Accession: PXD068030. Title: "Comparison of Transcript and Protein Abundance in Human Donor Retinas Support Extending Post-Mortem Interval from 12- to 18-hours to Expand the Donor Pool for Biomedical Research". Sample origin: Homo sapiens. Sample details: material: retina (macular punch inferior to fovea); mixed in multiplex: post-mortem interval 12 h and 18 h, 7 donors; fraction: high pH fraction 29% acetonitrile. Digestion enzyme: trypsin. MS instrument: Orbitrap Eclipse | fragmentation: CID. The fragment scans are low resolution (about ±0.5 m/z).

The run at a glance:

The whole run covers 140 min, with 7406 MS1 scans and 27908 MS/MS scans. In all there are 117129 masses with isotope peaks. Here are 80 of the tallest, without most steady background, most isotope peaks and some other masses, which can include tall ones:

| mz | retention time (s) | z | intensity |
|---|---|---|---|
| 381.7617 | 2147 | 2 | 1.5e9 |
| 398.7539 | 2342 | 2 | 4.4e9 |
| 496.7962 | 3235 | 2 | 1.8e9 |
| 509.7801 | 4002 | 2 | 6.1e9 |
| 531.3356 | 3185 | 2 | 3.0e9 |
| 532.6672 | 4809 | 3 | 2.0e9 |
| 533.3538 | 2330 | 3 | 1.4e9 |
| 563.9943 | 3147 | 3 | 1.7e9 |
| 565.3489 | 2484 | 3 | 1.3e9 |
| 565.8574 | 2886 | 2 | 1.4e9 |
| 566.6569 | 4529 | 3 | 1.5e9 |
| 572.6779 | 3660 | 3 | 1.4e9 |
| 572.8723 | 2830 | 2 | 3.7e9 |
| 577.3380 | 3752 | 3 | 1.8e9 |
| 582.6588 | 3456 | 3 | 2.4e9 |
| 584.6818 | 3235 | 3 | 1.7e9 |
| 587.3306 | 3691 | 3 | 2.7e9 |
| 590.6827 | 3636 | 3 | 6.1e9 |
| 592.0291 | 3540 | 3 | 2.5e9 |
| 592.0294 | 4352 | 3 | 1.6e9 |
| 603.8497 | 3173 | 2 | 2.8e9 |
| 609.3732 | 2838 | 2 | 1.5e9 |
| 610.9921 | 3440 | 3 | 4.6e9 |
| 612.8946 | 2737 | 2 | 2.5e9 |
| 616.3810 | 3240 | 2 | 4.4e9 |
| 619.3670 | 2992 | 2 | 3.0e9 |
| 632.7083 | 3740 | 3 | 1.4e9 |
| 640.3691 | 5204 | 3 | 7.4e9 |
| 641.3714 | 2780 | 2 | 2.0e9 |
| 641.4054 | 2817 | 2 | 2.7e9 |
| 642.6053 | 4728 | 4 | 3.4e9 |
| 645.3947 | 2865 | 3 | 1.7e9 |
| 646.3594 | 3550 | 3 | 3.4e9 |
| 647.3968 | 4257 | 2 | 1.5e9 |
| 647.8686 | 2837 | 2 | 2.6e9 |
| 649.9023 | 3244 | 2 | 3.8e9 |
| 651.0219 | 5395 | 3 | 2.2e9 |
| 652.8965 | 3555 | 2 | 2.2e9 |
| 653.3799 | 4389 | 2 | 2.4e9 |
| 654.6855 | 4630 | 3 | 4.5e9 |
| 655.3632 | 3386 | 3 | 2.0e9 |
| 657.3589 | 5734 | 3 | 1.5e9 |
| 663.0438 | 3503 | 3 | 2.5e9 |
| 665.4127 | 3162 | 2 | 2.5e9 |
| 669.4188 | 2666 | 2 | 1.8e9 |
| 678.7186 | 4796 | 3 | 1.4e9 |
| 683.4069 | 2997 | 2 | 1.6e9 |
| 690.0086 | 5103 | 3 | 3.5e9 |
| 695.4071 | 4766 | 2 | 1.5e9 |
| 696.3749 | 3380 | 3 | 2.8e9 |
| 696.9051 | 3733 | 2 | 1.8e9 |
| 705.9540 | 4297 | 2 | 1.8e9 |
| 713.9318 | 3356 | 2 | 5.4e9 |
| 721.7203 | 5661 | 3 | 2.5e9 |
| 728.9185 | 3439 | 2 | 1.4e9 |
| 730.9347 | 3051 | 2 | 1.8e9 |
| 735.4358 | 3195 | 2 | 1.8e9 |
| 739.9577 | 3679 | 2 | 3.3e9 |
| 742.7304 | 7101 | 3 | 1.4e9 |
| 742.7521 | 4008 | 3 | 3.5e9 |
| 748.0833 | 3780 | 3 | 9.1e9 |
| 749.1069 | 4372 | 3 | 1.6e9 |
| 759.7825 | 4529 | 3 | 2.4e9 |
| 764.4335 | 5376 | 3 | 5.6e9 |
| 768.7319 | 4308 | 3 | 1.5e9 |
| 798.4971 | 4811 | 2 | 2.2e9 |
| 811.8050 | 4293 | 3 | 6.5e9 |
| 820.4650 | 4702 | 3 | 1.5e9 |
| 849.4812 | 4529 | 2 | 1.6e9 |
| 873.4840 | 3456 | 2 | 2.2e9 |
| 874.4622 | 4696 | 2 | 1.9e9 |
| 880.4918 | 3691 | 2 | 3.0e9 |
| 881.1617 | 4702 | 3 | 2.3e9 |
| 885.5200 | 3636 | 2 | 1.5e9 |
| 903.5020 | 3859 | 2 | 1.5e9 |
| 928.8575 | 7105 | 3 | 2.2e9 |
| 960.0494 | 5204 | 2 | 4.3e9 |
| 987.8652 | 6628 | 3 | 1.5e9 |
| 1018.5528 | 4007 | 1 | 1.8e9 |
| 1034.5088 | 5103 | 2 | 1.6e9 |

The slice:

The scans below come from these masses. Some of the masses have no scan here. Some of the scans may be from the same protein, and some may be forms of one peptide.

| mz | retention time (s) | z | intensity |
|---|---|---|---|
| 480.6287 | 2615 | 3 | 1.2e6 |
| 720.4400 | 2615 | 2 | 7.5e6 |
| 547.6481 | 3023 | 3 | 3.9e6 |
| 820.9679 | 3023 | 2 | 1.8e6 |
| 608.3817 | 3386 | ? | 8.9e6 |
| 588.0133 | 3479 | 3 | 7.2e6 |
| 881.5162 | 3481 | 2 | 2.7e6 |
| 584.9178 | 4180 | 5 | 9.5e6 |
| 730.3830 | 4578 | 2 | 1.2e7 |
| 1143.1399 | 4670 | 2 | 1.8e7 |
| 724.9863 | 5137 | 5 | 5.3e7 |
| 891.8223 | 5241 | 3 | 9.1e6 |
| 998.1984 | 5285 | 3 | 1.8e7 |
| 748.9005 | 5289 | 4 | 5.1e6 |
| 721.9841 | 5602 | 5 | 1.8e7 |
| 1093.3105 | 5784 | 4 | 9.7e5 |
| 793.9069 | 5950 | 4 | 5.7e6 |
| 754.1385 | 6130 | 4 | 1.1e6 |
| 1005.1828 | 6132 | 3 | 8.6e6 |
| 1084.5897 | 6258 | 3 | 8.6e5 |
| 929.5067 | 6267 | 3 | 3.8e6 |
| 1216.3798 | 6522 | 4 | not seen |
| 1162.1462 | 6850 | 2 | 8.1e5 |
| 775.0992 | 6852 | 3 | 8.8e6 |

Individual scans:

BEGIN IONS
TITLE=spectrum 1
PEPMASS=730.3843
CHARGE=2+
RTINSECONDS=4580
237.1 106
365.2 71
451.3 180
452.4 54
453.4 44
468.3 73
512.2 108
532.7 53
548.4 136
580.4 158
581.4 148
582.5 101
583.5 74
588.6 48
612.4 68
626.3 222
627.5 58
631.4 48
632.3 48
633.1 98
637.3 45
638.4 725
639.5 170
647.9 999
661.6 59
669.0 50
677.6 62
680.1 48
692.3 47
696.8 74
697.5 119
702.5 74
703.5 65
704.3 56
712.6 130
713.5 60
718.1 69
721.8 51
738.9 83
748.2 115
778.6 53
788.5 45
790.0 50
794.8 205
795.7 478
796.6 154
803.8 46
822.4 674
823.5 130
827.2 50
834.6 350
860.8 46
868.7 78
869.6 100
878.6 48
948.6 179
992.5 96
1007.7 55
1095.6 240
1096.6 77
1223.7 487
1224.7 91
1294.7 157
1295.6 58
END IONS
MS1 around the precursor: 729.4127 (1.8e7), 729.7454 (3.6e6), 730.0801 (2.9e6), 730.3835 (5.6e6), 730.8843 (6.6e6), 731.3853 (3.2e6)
Fragment matches: b3+ = 638.4; y7+ = 822.4; b8+ = 1223.7; b5+ = 834.6; b7+ = 1095.6; y5+ = 626.3; b6+ = 948.6; b3+ 13C = 639.5; b9+ = 1294.7; y7+ 13C = 823.5; y4+ = 512.2; y2+ = 237.1; y9+ = 992.5; b8+ 13C = 1224.7; b7+ 13C = 1096.6; b1+ = 468.3; y3+ = 365.2; y5+ 13C = 627.5; b9+ 13C = 1295.6
Candidate: (+304.21)-YGLPVNFQAM(+15.99) - secure
From: V-type proton ATPase subunit C 1 (ATP6V1C1, P21283)

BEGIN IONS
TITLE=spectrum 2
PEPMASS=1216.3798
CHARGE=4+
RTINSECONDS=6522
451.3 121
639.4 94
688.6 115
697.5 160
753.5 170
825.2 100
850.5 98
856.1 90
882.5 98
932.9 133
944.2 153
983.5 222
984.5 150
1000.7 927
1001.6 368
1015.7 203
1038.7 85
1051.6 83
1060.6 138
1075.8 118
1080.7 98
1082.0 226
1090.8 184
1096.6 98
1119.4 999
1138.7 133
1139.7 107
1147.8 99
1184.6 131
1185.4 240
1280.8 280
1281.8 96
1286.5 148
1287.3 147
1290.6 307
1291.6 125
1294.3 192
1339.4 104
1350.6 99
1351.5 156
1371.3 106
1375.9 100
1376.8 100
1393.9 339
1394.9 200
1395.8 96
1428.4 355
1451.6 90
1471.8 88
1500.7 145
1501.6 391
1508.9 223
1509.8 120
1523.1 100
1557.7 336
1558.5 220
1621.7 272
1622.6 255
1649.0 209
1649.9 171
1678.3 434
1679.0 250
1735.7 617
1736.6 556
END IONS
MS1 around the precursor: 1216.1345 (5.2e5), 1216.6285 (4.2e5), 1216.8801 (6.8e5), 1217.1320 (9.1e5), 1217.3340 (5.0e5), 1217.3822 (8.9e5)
Fragment matches: b25++ = 1735.7; b24++ = 1678.3; y10+ = 1393.9; b22++ = 1557.7; b9+ = 1290.6; b23++ or y12+ = 1621.7; y17++ or b14++ = 1082.0; y11+ = 1508.9; y6+ = 983.5; y10+ 13C = 1394.9; y4+ = 753.5; y10++ = 697.5; y21++ = 1351.5; y6+ 13C = 984.5; b17++ = 1286.5; b21++ = 1500.7; b9+ 13C = 1291.6; y1+ = 451.3; y11+ 13C = 1509.8; b18++ = 1350.6; b5+ = 850.5; y7+ = 1096.6; y5+ = 882.5; y3+ = 639.4; b20++ = 1451.6; y16++ = 1038.7
Candidate: (+304.21)-LMGDEPDLDPDINK(+304.21)DFFESNVLQLDPSLLTENGMK(+304.21) - secure
From: Ubiquitin carboxyl-terminal hydrolase 9X (USP9X, Q93008) (or a close relative)

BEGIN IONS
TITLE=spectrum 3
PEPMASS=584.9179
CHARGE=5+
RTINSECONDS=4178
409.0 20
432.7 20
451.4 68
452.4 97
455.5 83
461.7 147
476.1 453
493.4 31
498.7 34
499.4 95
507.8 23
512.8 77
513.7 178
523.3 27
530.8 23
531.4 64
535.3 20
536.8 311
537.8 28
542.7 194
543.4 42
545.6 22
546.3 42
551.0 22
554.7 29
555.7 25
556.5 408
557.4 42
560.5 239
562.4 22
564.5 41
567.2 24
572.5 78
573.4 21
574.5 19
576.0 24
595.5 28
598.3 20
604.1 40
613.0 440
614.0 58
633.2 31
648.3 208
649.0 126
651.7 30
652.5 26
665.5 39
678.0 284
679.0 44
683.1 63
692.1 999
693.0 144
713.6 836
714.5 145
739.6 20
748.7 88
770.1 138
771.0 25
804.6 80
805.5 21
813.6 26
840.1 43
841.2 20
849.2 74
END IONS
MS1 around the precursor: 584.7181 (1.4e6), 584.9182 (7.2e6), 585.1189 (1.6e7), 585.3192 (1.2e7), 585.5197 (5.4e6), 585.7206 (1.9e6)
Fragment matches: y10++ = 692.1; b11++ = 713.6; y8++ = 613.0; y7++ = 556.5; b10++ = 678.0; y9++ = 648.3; b12++ = 770.1; y11+++ = 499.4; y11++ = 748.7; y5++ = 455.5; y1+ = 451.4; b3+ = 546.3
Candidate: (+304.21)-AVAHVDDMPNALSALSDLHAHK(+304.21) - secure
From: Hemoglobin subunit alpha (HBA1, P69905) (or a close relative)

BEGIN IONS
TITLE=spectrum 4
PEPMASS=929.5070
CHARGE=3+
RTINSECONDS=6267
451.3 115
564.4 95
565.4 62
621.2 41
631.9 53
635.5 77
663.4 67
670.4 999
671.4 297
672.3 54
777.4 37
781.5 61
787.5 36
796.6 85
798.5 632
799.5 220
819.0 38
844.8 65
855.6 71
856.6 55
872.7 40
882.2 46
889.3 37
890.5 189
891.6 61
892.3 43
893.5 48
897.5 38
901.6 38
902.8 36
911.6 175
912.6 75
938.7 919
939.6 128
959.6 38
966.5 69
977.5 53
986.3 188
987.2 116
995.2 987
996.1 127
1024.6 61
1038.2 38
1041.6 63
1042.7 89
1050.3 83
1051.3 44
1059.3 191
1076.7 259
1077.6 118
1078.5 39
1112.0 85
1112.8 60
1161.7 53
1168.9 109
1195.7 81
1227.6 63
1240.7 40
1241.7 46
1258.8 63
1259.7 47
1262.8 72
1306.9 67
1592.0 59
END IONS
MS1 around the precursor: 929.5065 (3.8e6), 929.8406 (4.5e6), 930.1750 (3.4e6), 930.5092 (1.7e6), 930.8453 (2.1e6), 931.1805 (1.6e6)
Fragment matches: y6+ = 670.4; b16++ = 995.2; b15++ = 938.7; y7+ = 798.5; y6+ 13C = 671.4; b8+ = 1076.7; y7+ 13C = 799.5; b17++ = 1059.3; b6+ = 890.5; b16-H2O++ = 986.3; y8+ = 911.6; b8+ 13C = 1077.6; b12++ = 796.6; b17-H2O++ = 1050.3; y11+ = 1195.7; a4+ = 635.5; y8+ 13C = 912.6; b9+ = 1262.8; b22++ = 1306.9; b4+ = 663.4; y7-NH3+ = 781.5; y9+ = 1024.6; b6+ 13C = 891.6; b12+ = 1592.0; b7+ = 977.5; y8-H2O+ = 893.5; b14++ = 882.2; b7-H2O+ = 959.6; b5+ = 777.4; b12-H2O++ = 787.5
Candidate: (+304.21)-TGSINISVWDDVGNLIQPGDIIR - secure
From: SOSS complex subunit B1 (NABP2, Q9BQ15)

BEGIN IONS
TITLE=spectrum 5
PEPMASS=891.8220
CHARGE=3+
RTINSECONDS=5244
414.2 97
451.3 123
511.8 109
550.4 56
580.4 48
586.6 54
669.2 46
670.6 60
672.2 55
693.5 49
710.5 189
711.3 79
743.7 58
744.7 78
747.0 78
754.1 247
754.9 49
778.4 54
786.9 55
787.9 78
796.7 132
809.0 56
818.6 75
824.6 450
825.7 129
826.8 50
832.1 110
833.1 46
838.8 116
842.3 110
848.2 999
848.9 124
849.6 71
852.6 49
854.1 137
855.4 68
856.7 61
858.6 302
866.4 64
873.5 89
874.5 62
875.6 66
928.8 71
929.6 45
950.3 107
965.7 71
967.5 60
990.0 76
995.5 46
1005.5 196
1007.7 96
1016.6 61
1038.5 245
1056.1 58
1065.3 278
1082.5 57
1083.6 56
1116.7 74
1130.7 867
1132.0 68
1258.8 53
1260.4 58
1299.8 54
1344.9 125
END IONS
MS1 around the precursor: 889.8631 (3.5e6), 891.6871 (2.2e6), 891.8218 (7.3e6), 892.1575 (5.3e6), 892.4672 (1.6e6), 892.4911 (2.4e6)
Fragment matches: b19+++ = 848.2; b16++ = 1130.7; b18+++ = 824.6; b15++ = 1065.3; b16+++ = 754.1; b15+++ = 710.5; b10++ = 796.7; b11++ = 832.1; b4++ = 511.8; b13++ = 950.3; y4+ = 414.2; b14++ = 1007.7; b9++ = 747.0; y10+ = 1082.5
Candidate: (+304.21)-K(+304.21)VADALTNAVAHVDDMPNAL - secure
From: Hemoglobin subunit alpha (HBA1, P69905) (or a close relative)

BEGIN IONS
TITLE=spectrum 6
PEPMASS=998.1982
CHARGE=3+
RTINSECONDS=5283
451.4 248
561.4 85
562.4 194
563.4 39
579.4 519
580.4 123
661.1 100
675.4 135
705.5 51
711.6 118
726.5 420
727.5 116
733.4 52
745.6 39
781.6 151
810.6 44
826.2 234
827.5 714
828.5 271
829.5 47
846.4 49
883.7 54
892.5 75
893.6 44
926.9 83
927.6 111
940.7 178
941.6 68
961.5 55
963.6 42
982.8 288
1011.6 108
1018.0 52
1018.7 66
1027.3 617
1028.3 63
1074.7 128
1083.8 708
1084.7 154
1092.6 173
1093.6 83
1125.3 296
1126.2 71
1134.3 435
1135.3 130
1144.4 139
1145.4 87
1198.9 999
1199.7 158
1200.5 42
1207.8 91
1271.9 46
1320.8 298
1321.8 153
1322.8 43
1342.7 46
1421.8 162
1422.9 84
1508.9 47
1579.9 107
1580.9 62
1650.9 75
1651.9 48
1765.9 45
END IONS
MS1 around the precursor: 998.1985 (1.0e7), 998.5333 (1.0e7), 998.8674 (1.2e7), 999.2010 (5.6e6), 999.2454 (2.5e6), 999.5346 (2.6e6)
Fragment matches: b21-H2O++ = 1198.9; y4+ = 827.5; b19++ = 1083.8; b18++ = 1027.3; y2+ = 579.4; b20++ = 1134.3; y3+ = 726.5; b10+ = 1320.8; b20-H2O++ = 1125.3; y4+ 13C = 828.5; y1+ = 451.4; b14++ = 826.2; b3+ = 562.4; y5+ = 940.7; b8+ = 1092.6; b11+ = 1421.8; b10+ 13C = 1321.8; b13-H2O++ = 781.6; b4+ = 675.4; b19-H2O++ or b8-H2O+ = 1074.7; y2+ 13C = 580.4; b11++ = 711.6; y3+ 13C = 727.5; y6+ = 1011.6; b13+ = 1579.9; b10++ = 661.1; y2-H2O+ = 561.4; b11+ 13C = 1422.9; b16++ = 926.9; b8+ 13C = 1093.6; b14+ = 1650.9; b6+ = 892.5; y5+ 13C = 941.6; b13+ 13C = 1580.9; b7-H2O+ = 961.5; b15++ = 883.7; b18-H2O++ = 1018.0; b14+ 13C = 1651.9; b12+ = 1508.9; b22++ = 1271.9; y9+ = 1342.7; b15+ = 1765.9; y4-NH3+ = 810.6; b3+ 13C = 563.4
Candidate: (+304.21)-GSLLGC(+57.02)SIDITSAADSEAITFQK(+304.21) - secure
From: Calpain-2 catalytic subunit (CAPN2, P17655)

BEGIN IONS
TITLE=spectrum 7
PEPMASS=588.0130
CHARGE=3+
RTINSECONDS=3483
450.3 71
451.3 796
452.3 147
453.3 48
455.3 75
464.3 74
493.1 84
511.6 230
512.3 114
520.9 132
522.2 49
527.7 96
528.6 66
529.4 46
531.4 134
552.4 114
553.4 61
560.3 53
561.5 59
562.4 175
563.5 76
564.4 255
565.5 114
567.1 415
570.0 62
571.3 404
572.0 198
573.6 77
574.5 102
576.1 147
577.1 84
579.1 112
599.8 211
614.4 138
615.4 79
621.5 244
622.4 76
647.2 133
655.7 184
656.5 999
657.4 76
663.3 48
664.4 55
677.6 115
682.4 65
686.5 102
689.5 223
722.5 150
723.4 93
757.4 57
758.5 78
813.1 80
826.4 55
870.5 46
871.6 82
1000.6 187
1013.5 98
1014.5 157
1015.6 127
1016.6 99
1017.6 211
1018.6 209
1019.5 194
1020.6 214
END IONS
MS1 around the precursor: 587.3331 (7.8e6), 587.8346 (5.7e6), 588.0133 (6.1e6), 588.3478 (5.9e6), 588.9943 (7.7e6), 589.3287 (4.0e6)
Fragment matches: b9++ = 656.5; y1+ = 451.3; b7++ = 571.3; y2+ = 564.4; y3+ = 621.5; b8++ = 599.8; y4+ = 722.5; y1+ 13C = 452.3; b6++ = 520.9; y2+ 13C = 565.5; y3+ 13C = 622.4; b5++ = 464.3; b4+ = 826.4; b3+ = 663.3
Candidate: (+304.21)-QTEYTLTGLK(+304.21) - secure
From: Fibronectin type III and SPRY domain-containing protein 1 (FSD1, Q9BTV5)

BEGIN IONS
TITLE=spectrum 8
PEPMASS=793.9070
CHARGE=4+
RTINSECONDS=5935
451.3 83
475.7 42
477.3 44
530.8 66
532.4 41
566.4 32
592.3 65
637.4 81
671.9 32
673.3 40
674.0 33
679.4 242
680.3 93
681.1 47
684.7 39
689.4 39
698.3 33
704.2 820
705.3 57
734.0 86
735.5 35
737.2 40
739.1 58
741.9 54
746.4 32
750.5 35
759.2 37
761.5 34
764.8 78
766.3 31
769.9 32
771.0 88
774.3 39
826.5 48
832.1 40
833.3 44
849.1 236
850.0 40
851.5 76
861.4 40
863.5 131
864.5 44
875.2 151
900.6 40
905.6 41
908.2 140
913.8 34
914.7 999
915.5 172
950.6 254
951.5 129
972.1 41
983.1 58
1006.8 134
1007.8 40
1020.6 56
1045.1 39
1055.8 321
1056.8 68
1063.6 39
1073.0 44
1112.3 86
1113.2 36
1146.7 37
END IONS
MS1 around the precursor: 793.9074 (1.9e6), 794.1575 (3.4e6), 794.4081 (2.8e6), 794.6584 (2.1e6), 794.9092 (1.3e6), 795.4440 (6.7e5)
Fragment matches: b15++ = 914.7; b18++ = 1055.8; y9+ = 950.6; y6+ = 679.4; b14++ = 849.1; b27+++ = 1006.8; y8+ = 863.5; y9+ 13C = 951.5; y6+ 13C = 680.3; b19++ = 1112.3; b12++ = 734.0; y5+ = 592.3; y14++ = 739.1; y8+ 13C = 864.5; y4+ = 477.3; y18++ = 972.1; y10+ = 1063.6
Candidate: (+304.21)-VADALTNAVAHVDDMPNALSALSDLHAH - secure
From: Hemoglobin subunit alpha (HBA1, P69905) (or a close relative)

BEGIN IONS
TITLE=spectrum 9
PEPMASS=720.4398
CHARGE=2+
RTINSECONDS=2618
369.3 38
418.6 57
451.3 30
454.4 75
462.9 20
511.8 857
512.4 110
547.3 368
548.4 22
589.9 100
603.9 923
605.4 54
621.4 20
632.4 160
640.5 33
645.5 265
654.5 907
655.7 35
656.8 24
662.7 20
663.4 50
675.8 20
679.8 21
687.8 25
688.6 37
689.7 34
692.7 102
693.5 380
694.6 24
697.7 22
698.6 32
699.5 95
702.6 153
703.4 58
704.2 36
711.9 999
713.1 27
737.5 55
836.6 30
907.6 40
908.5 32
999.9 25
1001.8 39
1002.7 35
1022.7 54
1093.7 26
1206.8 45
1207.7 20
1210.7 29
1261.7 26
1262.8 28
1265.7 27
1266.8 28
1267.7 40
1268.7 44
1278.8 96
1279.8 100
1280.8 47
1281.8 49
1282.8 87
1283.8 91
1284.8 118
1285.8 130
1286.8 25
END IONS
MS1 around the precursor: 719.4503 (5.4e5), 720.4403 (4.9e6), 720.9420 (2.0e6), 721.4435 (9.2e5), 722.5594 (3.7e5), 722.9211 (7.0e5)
Fragment matches: b6++ = 603.9; b7++ = 654.5; b4++ = 511.8; b5++ = 547.3; b7-H2O++ = 645.5; a7+ = 1279.8; b1+ = 737.5; b4+ = 1022.7; b6+ = 1206.8; b3+ = 907.6; b2+ = 836.6; b5+ = 1093.7; b6+ 13C = 1207.7
Candidate: (+304.21)-K(+304.21)VADALTN - secure
From: Hemoglobin subunit alpha (HBA1, P69905) (or a close relative)

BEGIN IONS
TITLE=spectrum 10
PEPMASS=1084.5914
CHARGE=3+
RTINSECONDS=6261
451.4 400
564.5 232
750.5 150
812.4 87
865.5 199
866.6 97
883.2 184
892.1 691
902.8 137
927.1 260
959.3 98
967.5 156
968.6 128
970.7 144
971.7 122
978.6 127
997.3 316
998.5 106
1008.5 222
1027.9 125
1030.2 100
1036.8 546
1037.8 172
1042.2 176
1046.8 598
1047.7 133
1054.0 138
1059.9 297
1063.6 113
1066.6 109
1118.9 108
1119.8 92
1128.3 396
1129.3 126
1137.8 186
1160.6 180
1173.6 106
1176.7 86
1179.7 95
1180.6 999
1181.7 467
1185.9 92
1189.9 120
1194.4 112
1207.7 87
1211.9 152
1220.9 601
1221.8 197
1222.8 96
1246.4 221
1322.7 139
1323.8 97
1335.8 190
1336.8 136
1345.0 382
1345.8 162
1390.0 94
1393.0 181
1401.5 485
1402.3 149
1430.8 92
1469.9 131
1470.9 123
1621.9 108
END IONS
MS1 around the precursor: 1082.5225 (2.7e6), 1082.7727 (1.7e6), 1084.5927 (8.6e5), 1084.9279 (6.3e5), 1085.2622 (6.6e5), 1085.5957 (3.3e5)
Fragment matches: b8+ = 1180.6; y15++ = 1036.8; b22++ = 1401.5; b8+ 13C = 1181.7; y1+ = 451.4; b21++ = 1345.0; y2+ = 564.5; y4+ = 865.5; y8+ = 1335.8; b18++ = 1137.8; b6+ = 967.5; y3+ = 750.5; b14++ = 902.8; y8+ 13C = 1336.8; y5+ = 978.6; b19++ = 1194.4; b15++ = 959.3; y4+ 13C = 866.6; y9-H2O+ = 1430.8
Candidate: (+304.21)-AYNSNINVPNAEVLLNNEIDWLK(+304.21) - probable
From: Ubiquitin carboxyl-terminal hydrolase 9X (USP9X, Q93008)

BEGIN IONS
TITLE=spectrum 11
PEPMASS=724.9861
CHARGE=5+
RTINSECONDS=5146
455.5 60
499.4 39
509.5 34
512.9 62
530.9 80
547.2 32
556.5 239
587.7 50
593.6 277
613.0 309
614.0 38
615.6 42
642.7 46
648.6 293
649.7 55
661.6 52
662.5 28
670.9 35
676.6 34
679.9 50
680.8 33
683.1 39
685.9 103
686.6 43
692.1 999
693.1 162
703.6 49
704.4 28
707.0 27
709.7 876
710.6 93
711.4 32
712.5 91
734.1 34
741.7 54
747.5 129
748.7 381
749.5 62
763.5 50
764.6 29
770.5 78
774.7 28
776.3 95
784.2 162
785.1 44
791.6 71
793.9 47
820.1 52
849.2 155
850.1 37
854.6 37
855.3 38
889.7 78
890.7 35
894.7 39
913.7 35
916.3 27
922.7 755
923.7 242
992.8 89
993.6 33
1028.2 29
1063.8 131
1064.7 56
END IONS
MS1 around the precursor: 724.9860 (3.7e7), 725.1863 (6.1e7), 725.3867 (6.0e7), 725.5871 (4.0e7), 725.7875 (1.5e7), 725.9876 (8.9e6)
Against scan 3, this peptide measures about 700.34 Da heavier. Shared peaks include scan 3's y7++, y8++, y9++, y10++ and y11++. Moved by the same mass, divided by the ion's charge: scan 3's b11++ to 1063.8 (b18++ here).
Fragment matches: y10++ = 692.1; b15++ = 922.7; y11++ = 748.7; y8++ = 613.0; y9++ = 648.6; y14+++ = 593.6; y7++ = 556.5; y12++ = 784.2; b14++ = 849.2; b18++ = 1063.8
Candidate: (+304.21)-VADALTNAVAHVDDM(+15.99)PNALSALSDLHAHK(+304.21) - secure
From: Hemoglobin subunit alpha (HBA1, P69905) (or a close relative)

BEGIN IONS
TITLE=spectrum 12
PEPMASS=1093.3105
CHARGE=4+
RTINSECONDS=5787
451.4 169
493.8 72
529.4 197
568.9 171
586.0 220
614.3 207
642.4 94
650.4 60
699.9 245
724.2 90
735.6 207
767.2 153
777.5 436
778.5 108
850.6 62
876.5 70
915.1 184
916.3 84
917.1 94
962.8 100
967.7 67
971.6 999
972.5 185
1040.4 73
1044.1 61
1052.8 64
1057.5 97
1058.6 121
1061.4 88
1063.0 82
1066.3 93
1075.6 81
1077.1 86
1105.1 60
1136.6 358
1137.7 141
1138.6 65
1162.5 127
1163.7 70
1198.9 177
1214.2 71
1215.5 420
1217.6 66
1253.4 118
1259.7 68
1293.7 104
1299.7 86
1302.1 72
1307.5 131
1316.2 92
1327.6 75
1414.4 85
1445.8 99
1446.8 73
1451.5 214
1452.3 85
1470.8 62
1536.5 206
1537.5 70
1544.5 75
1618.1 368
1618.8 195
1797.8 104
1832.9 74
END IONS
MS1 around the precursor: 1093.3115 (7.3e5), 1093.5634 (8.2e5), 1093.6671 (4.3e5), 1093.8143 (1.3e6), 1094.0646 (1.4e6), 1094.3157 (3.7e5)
Fragment matches: b16++ = 971.6; y3+ = 777.5; y17++ = 1215.5; b27++ = 1618.1; y6+ = 1136.6; b11++ = 699.9; b9++ = 586.0; y21++ = 1451.5; b12++ = 735.6; y2+ = 614.3; b26++ = 1536.5; b8++ = 529.4; b15++ = 915.1; y6++ = 568.9; y1+ = 451.4; y6+ 13C = 1137.7; b20++ = 1162.5; b22-H2O++ = 1253.4; y3+ 13C = 778.5; b30++ = 1797.8; b25-H2O++ or y8-NH3+ = 1445.8; b8+ = 1057.5; b10++ or a3+ = 642.4; y7+ = 1299.7; y23++ = 1544.5; b7++ = 493.8; y4+ = 876.5; b19++ = 1105.1; y7++ = 650.4
Candidate: (+304.21)-HLDSSAAAIIDAPM(+15.99)DIPGLNLSQQEYYPYVYYK(+304.21) - secure
From: V-type proton ATPase subunit C 1 (ATP6V1C1, P21283)

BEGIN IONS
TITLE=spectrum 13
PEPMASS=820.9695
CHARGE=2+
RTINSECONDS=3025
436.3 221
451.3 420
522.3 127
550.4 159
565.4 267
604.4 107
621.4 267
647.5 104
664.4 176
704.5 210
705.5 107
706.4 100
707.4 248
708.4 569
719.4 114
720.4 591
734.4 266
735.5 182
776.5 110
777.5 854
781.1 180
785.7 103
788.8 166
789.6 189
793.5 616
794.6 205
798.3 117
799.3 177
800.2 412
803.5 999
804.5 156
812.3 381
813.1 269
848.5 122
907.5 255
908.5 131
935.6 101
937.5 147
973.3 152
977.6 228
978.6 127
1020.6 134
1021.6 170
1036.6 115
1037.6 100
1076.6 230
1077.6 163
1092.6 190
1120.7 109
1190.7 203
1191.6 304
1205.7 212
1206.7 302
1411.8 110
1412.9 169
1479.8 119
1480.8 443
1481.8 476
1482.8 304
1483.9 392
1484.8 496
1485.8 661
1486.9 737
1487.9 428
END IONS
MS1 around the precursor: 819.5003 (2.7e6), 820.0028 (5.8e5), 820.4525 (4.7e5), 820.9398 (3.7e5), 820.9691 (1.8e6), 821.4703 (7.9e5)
Fragment matches: y4+ = 793.5; y1+ = 451.3; p-H2O++ = 812.3; y2+ = 565.4; b3+ = 621.4; b4+ = 734.4; y5+ = 907.5; b7+ = 1076.6; b6+ = 977.6; b1+ = 436.3; y8+ = 1205.7; y4+ 13C = 794.6; b8+ = 1190.7; y3+ = 664.4; b7+ 13C = 1077.6; b2+ = 550.4; y6+ = 1020.6; y5+ 13C = 908.5; a2+ = 522.3; b6+ 13C = 978.6; b5+ = 848.5; y4-NH3+ = 776.5; b3-NH3+ = 604.4
Candidate: (+304.21)-MNALNEVNK(+304.21) - secure
From: Ubiquitin carboxyl-terminal hydrolase 9X (USP9X, Q93008)

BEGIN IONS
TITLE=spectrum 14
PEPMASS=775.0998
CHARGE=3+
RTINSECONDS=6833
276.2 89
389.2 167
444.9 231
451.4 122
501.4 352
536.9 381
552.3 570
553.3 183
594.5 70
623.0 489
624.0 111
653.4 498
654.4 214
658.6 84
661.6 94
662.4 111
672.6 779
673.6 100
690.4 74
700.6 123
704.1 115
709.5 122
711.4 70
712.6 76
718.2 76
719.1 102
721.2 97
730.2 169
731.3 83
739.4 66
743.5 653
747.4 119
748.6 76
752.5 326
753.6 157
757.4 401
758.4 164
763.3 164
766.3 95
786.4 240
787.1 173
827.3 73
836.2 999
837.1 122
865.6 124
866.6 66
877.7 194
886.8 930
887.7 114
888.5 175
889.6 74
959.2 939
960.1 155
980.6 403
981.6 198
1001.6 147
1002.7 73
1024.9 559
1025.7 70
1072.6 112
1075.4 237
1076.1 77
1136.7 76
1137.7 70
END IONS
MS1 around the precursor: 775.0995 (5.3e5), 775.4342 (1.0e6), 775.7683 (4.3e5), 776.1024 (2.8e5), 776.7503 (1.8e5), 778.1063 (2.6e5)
Fragment matches: b13++ = 836.2; b15-H2O++ = 959.2; b14++ = 886.8; b10++ = 672.6; y4+ = 552.3; b16++ = 1024.9; y5+ = 653.4; b9++ = 623.0; y8+ = 980.6; b4-H2O+ = 757.4; b7++ = 536.9; y6+ = 752.5; b12++ = 786.4; b17++ = 1075.4; b5++ = 444.9; y5+ 13C = 654.4; y8+ 13C = 981.6; b14-H2O++ = 877.7; y4+ 13C = 553.3; b5+ = 888.5; b11++ = 730.2; y3+ = 389.2; y6+ 13C = 753.6; b6+ = 1001.6; y7+ = 865.6; y13-H2O++ = 709.5; a4+ = 747.4; b7+ = 1072.6; y2+ = 276.2; y10+ = 1136.7; b5+ 13C = 889.6; b6+ 13C = 1002.7; b8++ = 594.5; y10+ 13C = 1137.7; y7+ 13C = 866.6
Candidate: (+304.21)-VQENLLAN(+0.98)GVDLVTYITR - secure
From: V-type proton ATPase subunit C 1 (ATP6V1C1, P21283)

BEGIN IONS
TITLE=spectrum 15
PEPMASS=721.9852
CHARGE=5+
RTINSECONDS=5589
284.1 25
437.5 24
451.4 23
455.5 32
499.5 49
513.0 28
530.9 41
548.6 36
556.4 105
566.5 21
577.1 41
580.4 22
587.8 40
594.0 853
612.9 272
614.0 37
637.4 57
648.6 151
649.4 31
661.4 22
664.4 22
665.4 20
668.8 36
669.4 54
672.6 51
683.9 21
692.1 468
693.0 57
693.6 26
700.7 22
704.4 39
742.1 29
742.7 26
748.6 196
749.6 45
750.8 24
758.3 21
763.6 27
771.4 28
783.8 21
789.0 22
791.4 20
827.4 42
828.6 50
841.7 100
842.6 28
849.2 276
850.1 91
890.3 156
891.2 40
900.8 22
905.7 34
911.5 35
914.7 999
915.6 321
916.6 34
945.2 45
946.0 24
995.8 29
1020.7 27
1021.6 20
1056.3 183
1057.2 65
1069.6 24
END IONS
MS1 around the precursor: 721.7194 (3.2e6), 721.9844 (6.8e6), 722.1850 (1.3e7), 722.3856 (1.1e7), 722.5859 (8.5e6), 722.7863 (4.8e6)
Compared with scan 11, the neutral mass is about 15.00 Da lighter. Recurring here: that scan's b14++, y7++, y8++, y9++, y10++, y11++ and y14+++. Moved by the same mass, divided by the ion's charge: scan 11's b15++ to 914.7, b18++ to 1056.3.
Fragment matches: b15++ = 914.7; y14+++ = 594.0; y10++ = 692.1; b14++ = 849.2; y8++ = 612.9; y11++ = 748.6; b18++ = 1056.3; y14++ = 890.3; y9++ = 648.6; y7++ = 556.4; y13++ = 841.7; y1+ = 451.4; b4+ = 661.4
Candidate: (+304.21)-VADALTNAVAHVDDMPN(+0.98)ALSALSDLHAHK(+304.21) - probable
From: Hemoglobin subunit alpha (HBA1, P69905) (or a close relative)

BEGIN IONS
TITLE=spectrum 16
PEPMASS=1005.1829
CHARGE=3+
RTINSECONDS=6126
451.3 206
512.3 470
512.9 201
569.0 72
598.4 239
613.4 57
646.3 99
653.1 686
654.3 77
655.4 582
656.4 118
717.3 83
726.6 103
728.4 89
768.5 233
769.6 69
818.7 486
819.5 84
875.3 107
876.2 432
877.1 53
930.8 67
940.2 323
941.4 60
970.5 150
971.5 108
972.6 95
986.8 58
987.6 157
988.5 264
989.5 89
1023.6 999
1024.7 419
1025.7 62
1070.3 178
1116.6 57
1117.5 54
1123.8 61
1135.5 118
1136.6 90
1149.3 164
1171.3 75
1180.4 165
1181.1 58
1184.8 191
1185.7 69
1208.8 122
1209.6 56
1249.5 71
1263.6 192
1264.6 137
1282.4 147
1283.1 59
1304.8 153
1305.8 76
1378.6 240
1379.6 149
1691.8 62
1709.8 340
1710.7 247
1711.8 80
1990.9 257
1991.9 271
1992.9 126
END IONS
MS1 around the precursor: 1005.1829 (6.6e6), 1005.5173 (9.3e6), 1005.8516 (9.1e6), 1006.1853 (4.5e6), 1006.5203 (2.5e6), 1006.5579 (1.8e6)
Fragment matches: y7+ = 1023.6; y10++ = 653.1; y3+ = 655.4; y13++ = 818.7; y7++ = 512.3; y14++ = 876.2; y7+ 13C = 1024.7; b15+ = 1709.8; y15++ = 940.2; b18+ 13C = 1991.9; b9+ = 988.5; b18+ = 1990.9; b15+ 13C = 1710.7; b12+ = 1378.6; y2+ = 598.4; y4+ = 768.5; y1+ = 451.3; b11+ = 1263.6; y20++ = 1184.8; y17++ = 1070.3; b22++ = 1180.4; y19++ = 1149.3; y10+ = 1304.8; b9-H2O+ = 970.5; b12+ 13C = 1379.6; b24++ = 1282.4; b11+ 13C = 1264.6; b23++ = 1208.8; y3+ 13C = 656.4; b10+ = 1135.5; b9-H2O+ 13C = 971.5; b8+ = 875.3; y11++ = 726.6; b5+ = 646.3; b10+ 13C = 1136.6; b9+ 13C = 989.5; b6+ = 717.3; b22-H2O++ = 1171.3; y8++ = 569.0; y21++ = 1249.5; y4+ 13C = 769.6; b15-H2O+ = 1691.8; b21++ = 1123.8; b18-H2O++ = 986.8
Candidate: NEC(+57.02)LEAGTLFQDPSFPAIPSALGFK(+304.21) - secure
From: Calpain-2 catalytic subunit (CAPN2, P17655)

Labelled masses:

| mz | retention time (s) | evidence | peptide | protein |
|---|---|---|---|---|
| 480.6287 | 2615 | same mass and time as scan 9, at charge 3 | (+304.21)-K(+304.21)VADALTN | HBA1 (or a close relative) |
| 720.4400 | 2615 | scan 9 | (+304.21)-K(+304.21)VADALTN | HBA1 (or a close relative) |
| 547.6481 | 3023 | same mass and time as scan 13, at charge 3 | (+304.21)-MNALNEVNK(+304.21) | USP9X |
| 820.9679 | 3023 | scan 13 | (+304.21)-MNALNEVNK(+304.21) | USP9X |
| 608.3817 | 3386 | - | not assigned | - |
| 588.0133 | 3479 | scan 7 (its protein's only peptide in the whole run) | (+304.21)-QTEYTLTGLK(+304.21) | FSD1 (rests on one peptide) |
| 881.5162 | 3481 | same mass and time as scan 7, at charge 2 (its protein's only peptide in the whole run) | (+304.21)-QTEYTLTGLK(+304.21) | FSD1 (rests on one peptide) |
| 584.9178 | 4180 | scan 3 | (+304.21)-AVAHVDDMPNALSALSDLHAHK(+304.21) | HBA1 (or a close relative) |
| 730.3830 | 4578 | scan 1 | (+304.21)-YGLPVNFQAM(+15.99) | ATP6V1C1 |
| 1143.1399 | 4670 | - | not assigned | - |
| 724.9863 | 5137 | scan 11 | (+304.21)-VADALTNAVAHVDDM(+15.99)PNALSALSDLHAHK(+304.21) | HBA1 (or a close relative) |
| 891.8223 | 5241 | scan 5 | (+304.21)-K(+304.21)VADALTNAVAHVDDMPNAL | HBA1 (or a close relative) |
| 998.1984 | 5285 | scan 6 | (+304.21)-GSLLGC(+57.02)SIDITSAADSEAITFQK(+304.21) | CAPN2 |
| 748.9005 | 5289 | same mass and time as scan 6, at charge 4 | (+304.21)-GSLLGC(+57.02)SIDITSAADSEAITFQK(+304.21) | CAPN2 |
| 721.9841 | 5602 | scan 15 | (+304.21)-VADALTNAVAHVDDMPN(+0.98)ALSALSDLHAHK(+304.21) | HBA1 (or a close relative) |
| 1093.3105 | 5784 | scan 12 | (+304.21)-HLDSSAAAIIDAPM(+15.99)DIPGLNLSQQEYYPYVYYK(+304.21) | ATP6V1C1 |
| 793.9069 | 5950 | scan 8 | (+304.21)-VADALTNAVAHVDDMPNALSALSDLHAH | HBA1 (or a close relative) |
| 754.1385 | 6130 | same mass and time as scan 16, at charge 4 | NEC(+57.02)LEAGTLFQDPSFPAIPSALGFK(+304.21) | CAPN2 |
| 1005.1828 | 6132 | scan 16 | NEC(+57.02)LEAGTLFQDPSFPAIPSALGFK(+304.21) | CAPN2 |
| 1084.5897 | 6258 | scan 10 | (+304.21)-AYNSNINVPNAEVLLNNEIDWLK(+304.21) | USP9X |
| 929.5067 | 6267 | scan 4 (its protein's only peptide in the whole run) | (+304.21)-TGSINISVWDDVGNLIQPGDIIR | NABP2 (rests on one peptide) |
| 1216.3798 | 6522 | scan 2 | (+304.21)-LMGDEPDLDPDINK(+304.21)DFFESNVLQLDPSLLTENGMK(+304.21) | USP9X (or a close relative) |
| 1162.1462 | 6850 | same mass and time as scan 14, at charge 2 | (+304.21)-VQENLLAN(+0.98)GVDLVTYITR | ATP6V1C1 |
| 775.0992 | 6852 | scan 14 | (+304.21)-VQENLLAN(+0.98)GVDLVTYITR | ATP6V1C1 |

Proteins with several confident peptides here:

- Scans 1, 12 and 14: 3 peptides of V-type proton ATPase subunit C 1 (ATP6V1C1, P21283). These scans cover residues 87-104, 310-319 and 341-373 of its 382 residues.
- Scans 2, 10 and 13: 3 peptides of Ubiquitin carboxyl-terminal hydrolase 9X (USP9X, Q93008). These scans cover residues 352-360, 704-738 and 1386-1408 of its 2554 residues. 1 of the peptides could also come from a close relative.
- Scans 3, 5, 8, 9, 11 and 15: 5 peptides of Hemoglobin subunit alpha (HBA1, P69905). These scans cover residues 62-91 of its 142 residues.
- Scans 6 and 16: 2 peptides of Calpain-2 catalytic subunit (CAPN2, P17655). These scans cover residues 37-61 and 235-257 of its 700 residues.